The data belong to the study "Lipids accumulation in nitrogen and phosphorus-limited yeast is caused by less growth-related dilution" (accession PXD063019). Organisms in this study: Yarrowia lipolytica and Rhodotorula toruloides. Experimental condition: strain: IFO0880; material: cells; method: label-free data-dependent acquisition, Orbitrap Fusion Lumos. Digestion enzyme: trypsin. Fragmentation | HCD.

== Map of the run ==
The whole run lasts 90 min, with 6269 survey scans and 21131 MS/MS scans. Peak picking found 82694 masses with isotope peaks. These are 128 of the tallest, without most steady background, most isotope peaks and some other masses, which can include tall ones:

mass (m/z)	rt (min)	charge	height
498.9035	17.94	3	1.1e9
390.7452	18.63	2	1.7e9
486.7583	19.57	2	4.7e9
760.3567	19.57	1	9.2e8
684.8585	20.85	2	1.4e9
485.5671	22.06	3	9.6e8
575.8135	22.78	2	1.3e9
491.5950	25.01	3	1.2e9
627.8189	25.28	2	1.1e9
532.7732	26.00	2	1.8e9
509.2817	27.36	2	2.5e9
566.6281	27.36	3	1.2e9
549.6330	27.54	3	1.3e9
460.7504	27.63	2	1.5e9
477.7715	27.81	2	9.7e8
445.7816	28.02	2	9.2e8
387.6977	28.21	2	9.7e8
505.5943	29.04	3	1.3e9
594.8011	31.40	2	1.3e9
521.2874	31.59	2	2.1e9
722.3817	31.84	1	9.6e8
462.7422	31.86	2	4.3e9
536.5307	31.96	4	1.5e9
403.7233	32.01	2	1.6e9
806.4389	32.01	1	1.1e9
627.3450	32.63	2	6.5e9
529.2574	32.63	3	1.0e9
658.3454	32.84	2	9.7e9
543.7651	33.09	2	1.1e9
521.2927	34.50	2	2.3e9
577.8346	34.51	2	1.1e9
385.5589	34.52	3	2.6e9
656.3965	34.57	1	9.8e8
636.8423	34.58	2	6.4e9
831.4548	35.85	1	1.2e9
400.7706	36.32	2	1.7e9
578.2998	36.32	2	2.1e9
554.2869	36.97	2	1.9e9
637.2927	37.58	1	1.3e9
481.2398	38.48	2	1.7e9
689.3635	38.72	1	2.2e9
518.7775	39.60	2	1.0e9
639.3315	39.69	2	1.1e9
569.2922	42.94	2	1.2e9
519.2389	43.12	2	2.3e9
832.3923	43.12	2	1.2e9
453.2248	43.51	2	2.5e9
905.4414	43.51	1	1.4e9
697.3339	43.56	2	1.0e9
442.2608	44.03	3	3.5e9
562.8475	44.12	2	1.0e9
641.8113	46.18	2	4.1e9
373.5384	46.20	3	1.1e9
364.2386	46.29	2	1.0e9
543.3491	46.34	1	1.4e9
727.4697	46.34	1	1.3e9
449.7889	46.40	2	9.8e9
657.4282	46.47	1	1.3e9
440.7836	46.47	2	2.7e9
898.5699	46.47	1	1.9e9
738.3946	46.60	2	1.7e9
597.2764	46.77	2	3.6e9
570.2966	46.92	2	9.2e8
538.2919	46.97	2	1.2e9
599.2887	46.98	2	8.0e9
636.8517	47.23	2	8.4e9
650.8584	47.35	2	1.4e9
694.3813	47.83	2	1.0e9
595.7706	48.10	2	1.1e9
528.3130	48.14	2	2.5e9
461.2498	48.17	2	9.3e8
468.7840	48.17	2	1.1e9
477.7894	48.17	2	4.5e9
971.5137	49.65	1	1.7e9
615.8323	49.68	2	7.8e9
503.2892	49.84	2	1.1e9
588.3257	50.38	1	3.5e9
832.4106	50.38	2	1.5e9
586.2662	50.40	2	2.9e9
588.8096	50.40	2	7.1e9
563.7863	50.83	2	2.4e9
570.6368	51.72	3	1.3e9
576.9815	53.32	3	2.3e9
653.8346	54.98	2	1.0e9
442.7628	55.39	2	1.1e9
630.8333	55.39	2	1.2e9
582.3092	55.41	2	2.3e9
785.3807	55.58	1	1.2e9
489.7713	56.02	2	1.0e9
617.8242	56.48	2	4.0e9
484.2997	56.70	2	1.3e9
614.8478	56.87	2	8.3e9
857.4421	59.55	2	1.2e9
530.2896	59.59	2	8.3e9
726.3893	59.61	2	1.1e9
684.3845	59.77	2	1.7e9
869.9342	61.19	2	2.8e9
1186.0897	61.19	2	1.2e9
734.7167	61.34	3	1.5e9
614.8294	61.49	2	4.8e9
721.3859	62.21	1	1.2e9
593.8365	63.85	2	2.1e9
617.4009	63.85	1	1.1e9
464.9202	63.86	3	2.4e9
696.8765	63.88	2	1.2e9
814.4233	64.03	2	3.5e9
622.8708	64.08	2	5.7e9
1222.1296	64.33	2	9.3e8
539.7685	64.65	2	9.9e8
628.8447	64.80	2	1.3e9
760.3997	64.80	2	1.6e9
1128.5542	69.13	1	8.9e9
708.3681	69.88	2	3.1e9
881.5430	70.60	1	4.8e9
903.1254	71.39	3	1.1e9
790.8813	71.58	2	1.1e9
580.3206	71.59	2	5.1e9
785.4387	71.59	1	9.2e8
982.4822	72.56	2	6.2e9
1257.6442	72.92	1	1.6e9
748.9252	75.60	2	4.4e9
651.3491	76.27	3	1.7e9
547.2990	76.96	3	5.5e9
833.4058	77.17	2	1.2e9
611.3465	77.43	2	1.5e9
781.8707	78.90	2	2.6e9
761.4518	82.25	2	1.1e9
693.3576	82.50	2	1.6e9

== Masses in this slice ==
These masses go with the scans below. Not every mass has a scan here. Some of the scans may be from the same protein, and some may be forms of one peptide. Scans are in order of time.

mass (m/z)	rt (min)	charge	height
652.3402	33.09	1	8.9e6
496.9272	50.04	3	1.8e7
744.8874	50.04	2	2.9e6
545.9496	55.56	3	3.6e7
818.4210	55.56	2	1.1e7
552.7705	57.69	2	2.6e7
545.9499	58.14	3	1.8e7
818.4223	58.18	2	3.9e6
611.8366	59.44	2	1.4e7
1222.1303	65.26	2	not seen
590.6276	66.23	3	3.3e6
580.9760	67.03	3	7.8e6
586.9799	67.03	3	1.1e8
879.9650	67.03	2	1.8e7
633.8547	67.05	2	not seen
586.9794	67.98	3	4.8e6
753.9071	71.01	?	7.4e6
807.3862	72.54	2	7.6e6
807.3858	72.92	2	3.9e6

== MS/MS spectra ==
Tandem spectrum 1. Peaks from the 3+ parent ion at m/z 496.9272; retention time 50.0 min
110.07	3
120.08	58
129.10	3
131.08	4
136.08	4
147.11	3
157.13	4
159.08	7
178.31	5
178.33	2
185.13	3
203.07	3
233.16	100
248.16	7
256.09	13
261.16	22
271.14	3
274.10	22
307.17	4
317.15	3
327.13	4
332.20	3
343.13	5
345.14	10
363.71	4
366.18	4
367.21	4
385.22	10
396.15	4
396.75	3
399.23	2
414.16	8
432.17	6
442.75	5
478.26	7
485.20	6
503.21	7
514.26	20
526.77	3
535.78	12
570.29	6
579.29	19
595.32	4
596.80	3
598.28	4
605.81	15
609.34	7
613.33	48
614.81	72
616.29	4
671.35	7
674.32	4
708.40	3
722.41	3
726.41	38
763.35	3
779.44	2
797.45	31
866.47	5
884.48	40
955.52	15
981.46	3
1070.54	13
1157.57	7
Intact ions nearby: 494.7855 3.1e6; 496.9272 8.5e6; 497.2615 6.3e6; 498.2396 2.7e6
Peptide matches:
#1 FIASDASAIVEHTK | secure, 99%
Fragment assignments:
147.11  y(1)
248.16  y(2)
385.22  y(3)
514.26  y(4)
613.33  y(5)
307.17  y(5) 2+
726.41  y(6)
363.71  y(6) 2+
797.45  y(7)
399.23  y(7) 2+
884.48  y(8)
442.75  y(8) 2+
955.52  y(9)
478.26  y(9) 2+
1070.54  y(10)
535.78  y(10) 2+
1157.57  y(11)
579.29  y(11) 2+
614.81  y(12) 2+
671.35  y(13) 2+
261.16  b(2)
332.20  b(3)
129.10  y(1)-H2O
367.21  y(3)-H2O
595.32  y(5)-H2O
708.40  y(6)-H2O
779.44  y(7)-H2O
866.47  y(8)-H2O
526.77  y(10)-H2O 2+
570.29  y(11)-H2O 2+
605.81  y(12)-H2O 2+
674.32  b(7)-H2O
233.16  a(2)
131.08  internal AS-CO
157.13  internal IA-CO
159.08  internal AS
185.13  internal IA
203.07  internal SD
256.09  internal ASD-H2O
274.10  internal ASD
345.14  internal ASDA
366.18  internal VEH
110.07  Imm-H
120.08  Imm-F

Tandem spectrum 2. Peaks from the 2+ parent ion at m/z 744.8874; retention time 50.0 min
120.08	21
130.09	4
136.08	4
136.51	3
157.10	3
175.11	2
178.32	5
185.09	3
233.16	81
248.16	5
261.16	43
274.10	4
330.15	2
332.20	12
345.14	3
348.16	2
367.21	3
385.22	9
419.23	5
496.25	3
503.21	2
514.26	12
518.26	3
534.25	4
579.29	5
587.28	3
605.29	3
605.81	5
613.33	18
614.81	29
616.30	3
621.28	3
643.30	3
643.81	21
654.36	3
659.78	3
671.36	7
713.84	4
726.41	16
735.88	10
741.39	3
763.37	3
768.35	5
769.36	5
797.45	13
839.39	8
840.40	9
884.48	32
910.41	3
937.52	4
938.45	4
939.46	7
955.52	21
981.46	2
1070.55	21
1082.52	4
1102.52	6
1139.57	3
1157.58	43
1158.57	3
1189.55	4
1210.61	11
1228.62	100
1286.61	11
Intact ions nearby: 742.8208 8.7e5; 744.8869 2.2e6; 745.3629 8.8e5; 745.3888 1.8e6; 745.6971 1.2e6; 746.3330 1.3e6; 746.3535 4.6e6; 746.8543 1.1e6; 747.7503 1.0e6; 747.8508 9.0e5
The same neutral mass as scan 1, in a different charge state and at about the same time. Shared peaks include scan 1's y(7), y(8), y(9), y(10), y(11), y(11) 2+, y(12) 2+ and y(13) 2+.
Peptide matches:
#1 FIASDASAIVEHTK | secure, 99%
Fragment assignments:
248.16  y(2)
385.22  y(3)
514.26  y(4)
613.33  y(5)
726.41  y(6)
797.45  y(7)
884.48  y(8)
955.52  y(9)
1070.55  y(10)
1157.58  y(11)
579.29  y(11) 2+
1228.62  y(12)
614.81  y(12) 2+
671.36  y(13) 2+
261.16  b(2)
332.20  b(3)
419.23  b(4)
534.25  b(5)
605.29  b(6)
763.37  b(8)
130.09  y(1)-NH3
367.21  y(3)-H2O
496.25  y(4)-H2O
937.52  y(9)-H2O
1139.57  y(11)-H2O
1210.61  y(12)-H2O
605.81  y(12)-H2O 2+
587.28  b(6)-H2O
233.16  a(2)
735.88  prec-H2O 2+
274.10  internal ASD
345.14  internal ASDA
120.08  Imm-F

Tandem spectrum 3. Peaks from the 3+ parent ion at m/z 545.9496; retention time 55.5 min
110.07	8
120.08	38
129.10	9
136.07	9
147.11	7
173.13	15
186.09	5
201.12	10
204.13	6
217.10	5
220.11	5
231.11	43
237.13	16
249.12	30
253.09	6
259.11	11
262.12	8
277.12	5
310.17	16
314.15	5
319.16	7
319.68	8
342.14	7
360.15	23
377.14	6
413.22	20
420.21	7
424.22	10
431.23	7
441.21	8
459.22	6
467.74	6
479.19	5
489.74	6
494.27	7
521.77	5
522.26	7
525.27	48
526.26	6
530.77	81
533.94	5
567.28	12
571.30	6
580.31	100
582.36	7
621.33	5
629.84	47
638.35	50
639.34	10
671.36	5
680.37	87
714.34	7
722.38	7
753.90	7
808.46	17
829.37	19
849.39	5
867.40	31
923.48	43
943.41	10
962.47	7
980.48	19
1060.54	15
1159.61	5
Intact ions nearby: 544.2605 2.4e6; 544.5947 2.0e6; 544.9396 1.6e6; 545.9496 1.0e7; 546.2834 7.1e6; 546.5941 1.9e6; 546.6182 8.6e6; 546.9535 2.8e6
Peptide matches:
#1 EFTVVHN(+0.98)GIITNYK | secure, 99%
Fragment assignments:
147.11  y(1)
310.17  y(2)
424.22  y(3)
525.27  y(4)
638.35  y(5)
319.68  y(5) 2+
808.46  y(7)
923.48  y(8)
1060.54  y(9)
530.77  y(9) 2+
1159.61  y(10)
580.31  y(10) 2+
629.84  y(11) 2+
680.37  y(12) 2+
753.90  y(13) 2+
277.12  b(2)
129.10  y(1)-H2O
621.33  y(5)-NH3
521.77  y(9)-H2O 2+
522.26  y(9)-NH3 2+
571.30  y(10)-H2O 2+
671.36  y(12)-H2O 2+
259.11  b(2)-H2O
360.15  b(3)-H2O
459.22  b(4)-H2O
867.40  b(8)-H2O
980.48  b(9)-H2O
249.12  a(2)
173.13  internal TV-CO
201.12  internal TV
237.13  internal VH
253.09  internal HN(+0.98)
110.07  Imm-H
120.08  Imm-F
136.07  Imm-Y

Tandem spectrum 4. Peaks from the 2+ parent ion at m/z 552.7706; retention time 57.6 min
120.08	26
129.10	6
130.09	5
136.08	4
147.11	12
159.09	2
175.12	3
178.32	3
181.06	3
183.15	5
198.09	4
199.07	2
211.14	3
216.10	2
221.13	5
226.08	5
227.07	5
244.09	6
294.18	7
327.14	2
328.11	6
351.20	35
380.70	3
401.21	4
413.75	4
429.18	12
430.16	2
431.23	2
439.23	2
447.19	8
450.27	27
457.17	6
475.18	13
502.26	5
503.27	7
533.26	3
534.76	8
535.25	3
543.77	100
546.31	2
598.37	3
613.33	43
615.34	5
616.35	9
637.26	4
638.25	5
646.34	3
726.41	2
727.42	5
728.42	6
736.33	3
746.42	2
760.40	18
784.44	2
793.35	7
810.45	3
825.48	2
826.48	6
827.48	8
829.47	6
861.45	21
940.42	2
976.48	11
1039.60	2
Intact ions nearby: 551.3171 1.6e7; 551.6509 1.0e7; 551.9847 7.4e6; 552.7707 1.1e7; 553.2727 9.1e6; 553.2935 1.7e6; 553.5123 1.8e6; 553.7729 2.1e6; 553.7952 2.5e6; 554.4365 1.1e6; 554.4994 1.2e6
Peptide matches:
#1 QDTFYVGFK | secure, 99%
Fragment assignments:
147.11  y(1)
294.18  y(2)
351.20  y(3)
450.27  y(4)
613.33  y(5)
760.40  y(6)
380.70  y(6) 2+
861.45  y(7)
431.23  y(7) 2+
976.48  y(8)
244.09  b(2)
129.10  y(1)-H2O
130.09  y(1)-NH3
226.08  b(2)-H2O
227.07  b(2)-NH3
328.11  b(3)-NH3
475.18  b(4)-NH3
637.26  b(5)-H2O
638.25  b(5)-NH3
736.33  b(6)-H2O
793.35  b(7)-H2O
940.42  b(8)-H2O
216.10  a(2)
543.77  prec-H2O 2+
120.08  Imm-F
136.08  Imm-Y
Probable second peptide in the scan: LREVVETPLLTPER/3 at m/z 551.32, with y(1) 175.12, y(3) 401.21, y(4) 502.26, y(5) 615.34, b(6) 726.41, y(7) 825.48

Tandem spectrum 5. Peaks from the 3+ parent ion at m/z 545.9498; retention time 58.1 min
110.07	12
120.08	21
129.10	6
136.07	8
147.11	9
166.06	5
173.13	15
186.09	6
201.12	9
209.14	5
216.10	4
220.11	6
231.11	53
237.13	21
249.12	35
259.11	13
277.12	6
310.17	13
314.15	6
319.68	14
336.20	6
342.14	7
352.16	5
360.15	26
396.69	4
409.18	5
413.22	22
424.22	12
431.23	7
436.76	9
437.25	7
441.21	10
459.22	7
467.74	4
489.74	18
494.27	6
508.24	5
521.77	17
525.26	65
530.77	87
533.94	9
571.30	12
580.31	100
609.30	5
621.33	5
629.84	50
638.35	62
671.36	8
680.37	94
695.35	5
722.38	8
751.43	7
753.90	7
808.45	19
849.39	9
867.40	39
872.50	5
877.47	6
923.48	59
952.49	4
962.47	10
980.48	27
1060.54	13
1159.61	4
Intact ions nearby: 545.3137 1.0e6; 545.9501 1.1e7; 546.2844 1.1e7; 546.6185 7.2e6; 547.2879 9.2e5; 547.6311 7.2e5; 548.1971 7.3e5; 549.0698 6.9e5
The same precursor as scan 3, but 3 min later. Recurring here: that scan's y(8), y(9), y(9) 2+, y(10), y(10) 2+, y(11) 2+, y(12) 2+ and y(13) 2+.
Peptide matches:
#1 EFTVVHN(+0.98)GIITNYK | secure, 99%
Fragment assignments:
147.11  y(1)
310.17  y(2)
424.22  y(3)
525.26  y(4)
638.35  y(5)
319.68  y(5) 2+
751.43  y(6)
808.45  y(7)
923.48  y(8)
1060.54  y(9)
530.77  y(9) 2+
1159.61  y(10)
580.31  y(10) 2+
629.84  y(11) 2+
680.37  y(12) 2+
753.90  y(13) 2+
277.12  b(2)
129.10  y(1)-H2O
508.24  y(4)-NH3
521.77  y(9)-H2O 2+
571.30  y(10)-H2O 2+
671.36  y(12)-H2O 2+
259.11  b(2)-H2O
360.15  b(3)-H2O
459.22  b(4)-H2O
695.35  b(6)-H2O
867.40  b(8)-H2O
980.48  b(9)-H2O
249.12  a(2)
173.13  internal TV-CO
201.12  internal TV
209.14  internal VH-CO
216.10  internal TN
237.13  internal VH
336.20  internal VVH
352.16  internal VHN(+0.98)
409.18  internal VHN(+0.98)G
437.25  internal TVVH
110.07  Imm-H
120.08  Imm-F
136.07  Imm-Y

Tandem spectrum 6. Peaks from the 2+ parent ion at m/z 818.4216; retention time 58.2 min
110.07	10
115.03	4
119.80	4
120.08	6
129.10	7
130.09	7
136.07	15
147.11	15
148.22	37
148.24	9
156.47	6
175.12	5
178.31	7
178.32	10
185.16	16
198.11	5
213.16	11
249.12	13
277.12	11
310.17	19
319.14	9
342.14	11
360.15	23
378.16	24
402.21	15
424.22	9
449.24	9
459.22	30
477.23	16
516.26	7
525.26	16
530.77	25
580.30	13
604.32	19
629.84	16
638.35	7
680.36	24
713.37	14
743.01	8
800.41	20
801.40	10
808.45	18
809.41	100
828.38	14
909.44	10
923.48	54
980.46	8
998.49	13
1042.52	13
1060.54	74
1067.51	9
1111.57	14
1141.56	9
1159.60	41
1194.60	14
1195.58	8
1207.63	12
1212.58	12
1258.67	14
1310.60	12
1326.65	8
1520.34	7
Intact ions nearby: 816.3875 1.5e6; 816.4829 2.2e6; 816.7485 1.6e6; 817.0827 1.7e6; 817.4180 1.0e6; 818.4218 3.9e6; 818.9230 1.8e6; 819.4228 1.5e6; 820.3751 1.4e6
Same neutral mass as scan 5, at another charge and at about the same time. Shared peaks include scan 5's y(7), y(8), y(9), y(9) 2+, y(10), y(10) 2+, y(11) 2+ and y(12) 2+.
Peptide matches:
#1 EFTVVHN(+0.98)GIITNYK | secure, 99%
Fragment assignments:
147.11  y(1)
310.17  y(2)
424.22  y(3)
525.26  y(4)
638.35  y(5)
808.45  y(7)
923.48  y(8)
1060.54  y(9)
530.77  y(9) 2+
1159.60  y(10)
580.30  y(10) 2+
1258.67  y(11)
629.84  y(11) 2+
680.36  y(12) 2+
277.12  b(2)
378.16  b(3)
477.23  b(4)
828.38  b(7)
998.49  b(9)
1111.57  b(10)
1326.65  b(12)
129.10  y(1)-H2O
130.09  y(1)-NH3
1042.52  y(9)-H2O
360.15  b(3)-H2O
459.22  b(4)-H2O
1194.60  b(11)-H2O
1195.58  b(11)-NH3
249.12  a(2)
449.24  a(4)
809.41  prec-H2O 2+
110.07  Imm-H
120.08  Imm-F
136.07  Imm-Y

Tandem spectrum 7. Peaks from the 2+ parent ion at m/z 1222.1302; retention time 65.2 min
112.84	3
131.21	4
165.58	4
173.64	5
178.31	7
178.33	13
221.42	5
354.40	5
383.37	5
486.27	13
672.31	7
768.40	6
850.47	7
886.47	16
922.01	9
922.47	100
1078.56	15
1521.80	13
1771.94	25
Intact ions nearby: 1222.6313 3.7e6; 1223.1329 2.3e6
Peptide matches:
#1 ALEESAAPGAANGLLGVPGPANPQGGK | uncertain, 60%
Fragment assignments:
486.27  y(5)
768.40  y(8)
922.47  y(10)
1078.56  y(12)
1771.94  y(20)
886.47  y(20) 2+
922.01  y(21) 2+
672.31  b(7)
1521.80  b(17)

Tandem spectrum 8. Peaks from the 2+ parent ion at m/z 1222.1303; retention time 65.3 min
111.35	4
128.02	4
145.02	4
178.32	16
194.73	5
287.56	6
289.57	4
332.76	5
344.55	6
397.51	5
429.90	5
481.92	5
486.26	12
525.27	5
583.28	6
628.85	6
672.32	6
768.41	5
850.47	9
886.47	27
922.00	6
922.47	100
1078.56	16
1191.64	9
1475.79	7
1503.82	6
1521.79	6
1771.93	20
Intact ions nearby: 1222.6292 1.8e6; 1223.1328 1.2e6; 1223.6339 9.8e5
Peptide matches:
#1 ALEESAAPGAANGLLGVPGPANPQGGK | probable, 90%
Fragment assignments:
486.26  y(5)
922.47  y(10)
1078.56  y(12)
1191.64  y(13)
1475.79  y(16)
1771.93  y(20)
886.47  y(20) 2+
922.00  y(21) 2+
672.32  b(7)
1521.79  b(17)
583.28  b(6)-H2O

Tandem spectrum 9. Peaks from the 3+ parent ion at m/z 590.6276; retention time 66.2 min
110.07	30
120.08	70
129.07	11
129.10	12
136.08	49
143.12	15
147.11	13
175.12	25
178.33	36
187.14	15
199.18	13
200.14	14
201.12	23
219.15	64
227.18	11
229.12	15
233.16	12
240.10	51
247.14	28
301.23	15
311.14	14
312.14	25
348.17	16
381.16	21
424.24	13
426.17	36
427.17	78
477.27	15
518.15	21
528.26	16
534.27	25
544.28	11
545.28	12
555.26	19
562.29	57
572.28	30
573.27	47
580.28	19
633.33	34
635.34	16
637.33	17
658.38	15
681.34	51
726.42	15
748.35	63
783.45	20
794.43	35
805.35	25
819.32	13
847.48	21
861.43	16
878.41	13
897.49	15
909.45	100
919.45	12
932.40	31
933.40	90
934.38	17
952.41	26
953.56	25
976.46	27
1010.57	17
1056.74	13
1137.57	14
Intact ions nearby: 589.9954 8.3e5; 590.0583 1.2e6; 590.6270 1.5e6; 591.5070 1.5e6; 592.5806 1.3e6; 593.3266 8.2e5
Peptide matches:
#1 RFTEFLDLDAGSEAAK | secure, 99%
Fragment assignments:
147.11  y(1)
562.29  y(6)
633.33  y(7)
748.35  y(8)
861.43  y(9)
976.46  y(10)
545.28  y(11) 2+
534.27  b(4)
681.34  b(5)
794.43  b(6)
909.45  b(7)
1137.57  b(9)
129.10  y(1)-H2O
200.14  y(2)-H2O
201.12  y(2)-NH3
544.28  y(6)-H2O
120.08  Imm-F

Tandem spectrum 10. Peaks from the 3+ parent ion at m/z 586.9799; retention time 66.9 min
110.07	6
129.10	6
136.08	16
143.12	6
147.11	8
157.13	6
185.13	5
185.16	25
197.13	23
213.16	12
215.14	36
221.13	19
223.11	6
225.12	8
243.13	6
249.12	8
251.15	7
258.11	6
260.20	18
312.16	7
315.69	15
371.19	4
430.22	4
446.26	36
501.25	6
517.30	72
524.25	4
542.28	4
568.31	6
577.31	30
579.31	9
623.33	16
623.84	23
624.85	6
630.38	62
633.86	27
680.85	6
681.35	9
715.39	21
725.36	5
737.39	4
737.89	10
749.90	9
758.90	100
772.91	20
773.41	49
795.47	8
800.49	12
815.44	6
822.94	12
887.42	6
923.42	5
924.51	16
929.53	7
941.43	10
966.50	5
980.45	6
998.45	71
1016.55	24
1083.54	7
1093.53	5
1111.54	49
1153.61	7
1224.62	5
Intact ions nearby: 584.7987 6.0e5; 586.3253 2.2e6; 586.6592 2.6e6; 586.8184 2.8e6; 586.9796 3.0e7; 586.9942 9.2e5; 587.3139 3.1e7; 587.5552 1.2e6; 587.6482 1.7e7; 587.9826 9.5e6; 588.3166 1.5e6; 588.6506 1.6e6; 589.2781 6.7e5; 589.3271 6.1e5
Peptide matches:
#1 ELSYLHSEGILAGELK | secure, 99%
Fragment assignments:
147.11  y(1)
260.20  y(2)
446.26  y(4)
517.30  y(5)
630.38  y(6)
315.69  y(6) 2+
800.49  y(8)
929.53  y(9)
1016.55  y(10)
1153.61  y(11)
577.31  y(11) 2+
633.86  y(12) 2+
715.39  y(13) 2+
758.90  y(14) 2+
815.44  y(15) 2+
243.13  b(2)
129.10  y(1)-H2O
568.31  y(11)-H2O 2+
624.85  y(12)-H2O 2+
749.90  y(14)-H2O 2+
225.12  b(2)-H2O
312.16  b(3)-H2O
725.36  b(6)-H2O
941.43  b(8)-H2O
998.45  b(9)-H2O
1111.54  b(10)-H2O
1224.62  b(11)-H2O
215.14  a(2)
157.13  internal LA-CO
185.13  internal LA
251.15  internal LH
258.11  internal AGE
371.19  internal LAGE
501.25  internal SYLH
110.07  Imm-H
136.08  Imm-Y

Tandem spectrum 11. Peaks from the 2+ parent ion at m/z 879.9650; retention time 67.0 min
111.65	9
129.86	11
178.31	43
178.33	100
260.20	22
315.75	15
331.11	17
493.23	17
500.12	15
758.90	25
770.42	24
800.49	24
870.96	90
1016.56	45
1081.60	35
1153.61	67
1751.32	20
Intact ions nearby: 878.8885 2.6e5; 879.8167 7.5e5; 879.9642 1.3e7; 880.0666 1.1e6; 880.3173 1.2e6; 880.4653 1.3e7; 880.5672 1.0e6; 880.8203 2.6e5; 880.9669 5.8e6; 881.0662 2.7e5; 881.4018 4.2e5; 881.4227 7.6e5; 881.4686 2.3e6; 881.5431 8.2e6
The same neutral mass as scan 10, in a different charge state and at about the same time. The peaks in common include that scan's y(2), y(8), y(10), y(11) and y(14) 2+.
Peptide matches:
#1 ELSYLHSEGILAGELK | probable, 90%
Fragment assignments:
260.20  y(2)
800.49  y(8)
1016.56  y(10)
1153.61  y(11)
758.90  y(14) 2+
493.23  b(4)
870.96  prec-H2O 2+

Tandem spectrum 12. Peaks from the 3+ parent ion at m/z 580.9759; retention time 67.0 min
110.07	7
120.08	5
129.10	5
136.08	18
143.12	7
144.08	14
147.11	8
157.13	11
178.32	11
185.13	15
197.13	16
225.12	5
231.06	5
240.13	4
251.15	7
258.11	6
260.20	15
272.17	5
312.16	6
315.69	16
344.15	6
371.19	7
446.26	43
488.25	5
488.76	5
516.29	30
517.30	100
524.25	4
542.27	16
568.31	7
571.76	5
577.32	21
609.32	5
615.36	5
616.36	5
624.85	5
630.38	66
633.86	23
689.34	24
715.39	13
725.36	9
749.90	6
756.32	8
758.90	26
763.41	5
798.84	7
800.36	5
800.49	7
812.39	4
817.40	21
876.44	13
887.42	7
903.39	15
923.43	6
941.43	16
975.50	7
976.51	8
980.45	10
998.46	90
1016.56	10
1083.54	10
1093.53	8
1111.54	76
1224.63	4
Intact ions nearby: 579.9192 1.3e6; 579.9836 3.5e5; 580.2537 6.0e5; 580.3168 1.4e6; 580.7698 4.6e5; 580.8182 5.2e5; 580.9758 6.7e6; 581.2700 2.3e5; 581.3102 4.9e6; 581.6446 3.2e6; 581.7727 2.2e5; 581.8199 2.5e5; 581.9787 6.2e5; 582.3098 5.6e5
Relative to scan 11, the neutral mass is about 18.01 Da lighter. Recurring here: scan 11's y(2), y(8), y(10) and y(14) 2+.
Peptide matches:
#1 (-18.01)-ELSYLHSEGILAGELK | favoured, 65%
Fragment assignments:
147.11  y(1)
260.20  y(2)
446.26  y(4)
517.30  y(5)
630.38  y(6)
315.69  y(6) 2+
800.49  y(8)
1016.56  y(10)
577.32  y(11) 2+
633.86  y(12) 2+
715.39  y(13) 2+
758.90  y(14) 2+
225.12  b(2)
312.16  b(3)
725.36  b(6)
812.39  b(7)
941.43  b(8)
998.46  b(9)
1111.54  b(10)
1224.63  b(11)
129.10  y(1)-H2O
568.31  y(11)-H2O 2+
624.85  y(12)-H2O 2+
749.90  y(14)-H2O 2+
923.43  b(8)-H2O
980.45  b(9)-H2O
1093.53  b(10)-H2O
197.13  a(2)
157.13  internal LA-CO
185.13  internal LA
251.15  internal LH
258.11  internal AGE
371.19  internal LAGE
110.07  Imm-H
136.08  Imm-Y

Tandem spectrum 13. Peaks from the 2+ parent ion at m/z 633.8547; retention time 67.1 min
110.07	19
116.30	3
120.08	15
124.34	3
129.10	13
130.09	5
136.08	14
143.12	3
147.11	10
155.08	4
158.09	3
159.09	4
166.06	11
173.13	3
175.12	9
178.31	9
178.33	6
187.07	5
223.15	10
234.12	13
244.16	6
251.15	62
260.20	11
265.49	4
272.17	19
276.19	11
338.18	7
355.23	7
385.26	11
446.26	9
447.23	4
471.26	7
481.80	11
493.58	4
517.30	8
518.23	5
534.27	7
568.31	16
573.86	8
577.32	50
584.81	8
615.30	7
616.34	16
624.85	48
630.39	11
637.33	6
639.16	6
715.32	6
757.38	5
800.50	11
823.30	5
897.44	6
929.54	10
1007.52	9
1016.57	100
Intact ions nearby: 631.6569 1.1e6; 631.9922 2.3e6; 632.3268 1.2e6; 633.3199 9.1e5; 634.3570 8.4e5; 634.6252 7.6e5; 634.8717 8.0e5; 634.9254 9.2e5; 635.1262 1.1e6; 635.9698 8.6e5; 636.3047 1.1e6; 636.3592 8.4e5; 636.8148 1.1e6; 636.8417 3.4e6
Relative to scan 11, the neutral mass is about 492.22 Da lighter. Shared peaks include scan 11's y(2), y(8) and y(10).
Peptide matches:
#1 LHSEGILAGELK | secure, 99%
Fragment assignments:
147.11  y(1)
260.20  y(2)
446.26  y(4)
517.30  y(5)
630.39  y(6)
800.50  y(8)
929.54  y(9)
1016.57  y(10)
577.32  y(11) 2+
251.15  b(2)
338.18  b(3)
637.33  b(6)
1007.52  b(10)
129.10  y(1)-H2O
130.09  y(1)-NH3
568.31  y(11)-H2O 2+
223.15  a(2)
624.85  prec-H2O 2+
187.07  internal EG
110.07  Imm-H

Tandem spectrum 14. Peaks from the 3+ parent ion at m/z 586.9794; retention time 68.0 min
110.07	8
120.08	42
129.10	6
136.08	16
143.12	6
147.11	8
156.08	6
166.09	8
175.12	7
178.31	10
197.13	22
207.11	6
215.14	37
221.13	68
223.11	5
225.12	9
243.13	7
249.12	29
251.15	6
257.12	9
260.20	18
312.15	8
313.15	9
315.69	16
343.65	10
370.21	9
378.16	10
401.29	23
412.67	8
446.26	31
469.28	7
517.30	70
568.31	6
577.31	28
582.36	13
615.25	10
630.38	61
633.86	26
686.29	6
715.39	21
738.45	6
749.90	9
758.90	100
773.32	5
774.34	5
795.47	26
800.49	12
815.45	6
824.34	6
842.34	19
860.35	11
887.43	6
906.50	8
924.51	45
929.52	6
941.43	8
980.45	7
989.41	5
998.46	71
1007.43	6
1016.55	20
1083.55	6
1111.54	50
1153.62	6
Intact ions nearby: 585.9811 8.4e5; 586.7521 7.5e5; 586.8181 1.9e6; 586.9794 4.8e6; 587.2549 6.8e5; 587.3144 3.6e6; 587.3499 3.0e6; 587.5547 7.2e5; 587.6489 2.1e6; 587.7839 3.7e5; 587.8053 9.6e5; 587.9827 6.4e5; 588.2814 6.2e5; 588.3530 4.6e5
Same neutral mass as scan 11, in a different charge state. The peaks in common include that scan's y(2), y(8), y(10), y(11) and y(14) 2+.
Peptide matches:
#1 ELSYLHSEGILAGELK | secure, 99%
Fragment assignments:
147.11  y(1)
260.20  y(2)
446.26  y(4)
517.30  y(5)
630.38  y(6)
315.69  y(6) 2+
800.49  y(8)
929.52  y(9)
1016.55  y(10)
1153.62  y(11)
577.31  y(11) 2+
633.86  y(12) 2+
715.39  y(13) 2+
758.90  y(14) 2+
815.45  y(15) 2+
243.13  b(2)
129.10  y(1)-H2O
568.31  y(11)-H2O 2+
749.90  y(14)-H2O 2+
225.12  b(2)-H2O
312.15  b(3)-H2O
941.43  b(8)-H2O
998.46  b(9)-H2O
1111.54  b(10)-H2O
215.14  a(2)
251.15  internal LH
110.07  Imm-H
136.08  Imm-Y

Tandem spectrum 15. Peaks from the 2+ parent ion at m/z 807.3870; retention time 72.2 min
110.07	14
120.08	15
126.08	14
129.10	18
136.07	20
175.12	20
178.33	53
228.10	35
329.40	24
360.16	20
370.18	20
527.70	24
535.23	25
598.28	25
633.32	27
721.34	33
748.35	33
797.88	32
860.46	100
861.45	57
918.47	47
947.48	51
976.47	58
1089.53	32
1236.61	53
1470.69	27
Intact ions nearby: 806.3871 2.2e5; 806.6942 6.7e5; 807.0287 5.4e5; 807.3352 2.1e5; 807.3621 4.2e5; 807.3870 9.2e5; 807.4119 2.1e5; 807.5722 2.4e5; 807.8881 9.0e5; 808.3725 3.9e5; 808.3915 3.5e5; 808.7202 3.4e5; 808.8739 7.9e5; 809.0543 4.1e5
Against scan 9, the neutral mass is about 156.10 Da lighter. The peaks in common include scan 9's y(7), y(8), y(9) and y(10).
Peptide matches:
#1 FTEFLDLDAGSEAAK | probable, 90%
Fragment assignments:
633.32  y(7)
748.35  y(8)
861.45  y(9)
976.47  y(10)
1089.53  y(11)
1236.61  y(12)
360.16  b(3)-H2O
120.08  Imm-F

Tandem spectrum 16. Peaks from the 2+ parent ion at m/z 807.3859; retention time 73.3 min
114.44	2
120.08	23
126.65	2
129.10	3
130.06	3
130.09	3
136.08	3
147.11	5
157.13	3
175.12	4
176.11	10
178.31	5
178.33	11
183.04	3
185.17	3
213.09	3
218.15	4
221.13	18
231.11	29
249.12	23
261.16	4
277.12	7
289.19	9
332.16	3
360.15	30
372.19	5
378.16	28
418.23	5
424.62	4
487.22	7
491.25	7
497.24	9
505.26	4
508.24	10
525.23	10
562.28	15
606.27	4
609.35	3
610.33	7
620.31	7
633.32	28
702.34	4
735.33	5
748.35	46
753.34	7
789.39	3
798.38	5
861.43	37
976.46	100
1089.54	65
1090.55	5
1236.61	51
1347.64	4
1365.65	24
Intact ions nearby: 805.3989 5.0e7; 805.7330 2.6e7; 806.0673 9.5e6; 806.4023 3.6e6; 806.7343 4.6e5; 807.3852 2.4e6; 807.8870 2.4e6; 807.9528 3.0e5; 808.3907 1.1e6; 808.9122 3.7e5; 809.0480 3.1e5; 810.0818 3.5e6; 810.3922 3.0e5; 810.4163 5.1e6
Same precursor as scan 15. Recurring here: scan 15's y(7), y(8), y(9), y(10), y(11) and y(12).
Peptide matches:
#1 FTEFLDLDAGSEAAK | secure, 99%
Fragment assignments:
147.11  y(1)
218.15  y(2)
289.19  y(3)
418.23  y(4)
505.26  y(5)
562.28  y(6)
633.32  y(7)
748.35  y(8)
861.43  y(9)
976.46  y(10)
1089.54  y(11)
1236.61  y(12)
1365.65  y(13)
249.12  b(2)
378.16  b(3)
525.23  b(4)
753.34  b(6)
129.10  y(1)-H2O
130.09  y(1)-NH3
1347.64  y(13)-H2O
231.11  b(2)-H2O
360.15  b(3)-H2O
620.31  b(5)-H2O
735.33  b(6)-H2O
221.13  a(2)
497.24  a(4)
798.38  prec-H2O 2+
261.16  internal FL
277.12  internal EF
491.25  internal TEFL
120.08  Imm-F

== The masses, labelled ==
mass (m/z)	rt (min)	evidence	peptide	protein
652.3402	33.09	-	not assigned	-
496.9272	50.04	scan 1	FIASDASAIVEHTK	D-fructose-6-phosphate amidotransferase (A0A511KC35)
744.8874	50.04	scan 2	FIASDASAIVEHTK	D-fructose-6-phosphate amidotransferase (A0A511KC35)
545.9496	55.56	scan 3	EFTVVHN(+0.98)GIITNYK	D-fructose-6-phosphate amidotransferase (A0A511KC35)
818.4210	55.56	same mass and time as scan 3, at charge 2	EFTVVHN(+0.98)GIITNYK	D-fructose-6-phosphate amidotransferase (A0A511KC35)
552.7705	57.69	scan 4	QDTFYVGFK	a variant or close relative of D-fructose-6-phosphate amidotransferase (A0A511KC35)
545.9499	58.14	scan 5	EFTVVHN(+0.98)GIITNYK	D-fructose-6-phosphate amidotransferase (A0A511KC35)
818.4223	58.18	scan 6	EFTVVHN(+0.98)GIITNYK	D-fructose-6-phosphate amidotransferase (A0A511KC35)
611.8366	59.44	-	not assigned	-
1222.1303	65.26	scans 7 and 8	ALEESAAPGAANGLLGVPGPANPQGGK	a variant or close relative of D-fructose-6-phosphate amidotransferase (A0A511KC35)
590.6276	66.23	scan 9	RFTEFLDLDAGSEAAK	D-fructose-6-phosphate amidotransferase (A0A511KC35)
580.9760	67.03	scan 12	(-18.01)-ELSYLHSEGILAGELK (uncertain)	a variant or close relative of D-fructose-6-phosphate amidotransferase (A0A511KC35), if the peptide is right
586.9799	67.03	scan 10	ELSYLHSEGILAGELK	a variant or close relative of D-fructose-6-phosphate amidotransferase (A0A511KC35)
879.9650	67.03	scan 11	ELSYLHSEGILAGELK	a variant or close relative of D-fructose-6-phosphate amidotransferase (A0A511KC35)
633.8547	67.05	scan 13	LHSEGILAGELK	a variant or close relative of D-fructose-6-phosphate amidotransferase (A0A511KC35)
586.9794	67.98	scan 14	ELSYLHSEGILAGELK	a variant or close relative of D-fructose-6-phosphate amidotransferase (A0A511KC35)
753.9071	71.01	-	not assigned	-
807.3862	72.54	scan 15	FTEFLDLDAGSEAAK	D-fructose-6-phosphate amidotransferase (A0A511KC35)
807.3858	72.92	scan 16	FTEFLDLDAGSEAAK	D-fructose-6-phosphate amidotransferase (A0A511KC35)

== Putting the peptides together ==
- Scans 1, 2, 3, 4, 5, 6, 8, 9, 10, 11, 13, 14, 15 and 16: 8 peptides of D-fructose-6-phosphate amidotransferase (Rt10032_c03g1513, A0A511KC35) or of its close relatives. Scans 7 and 12 may belong here too.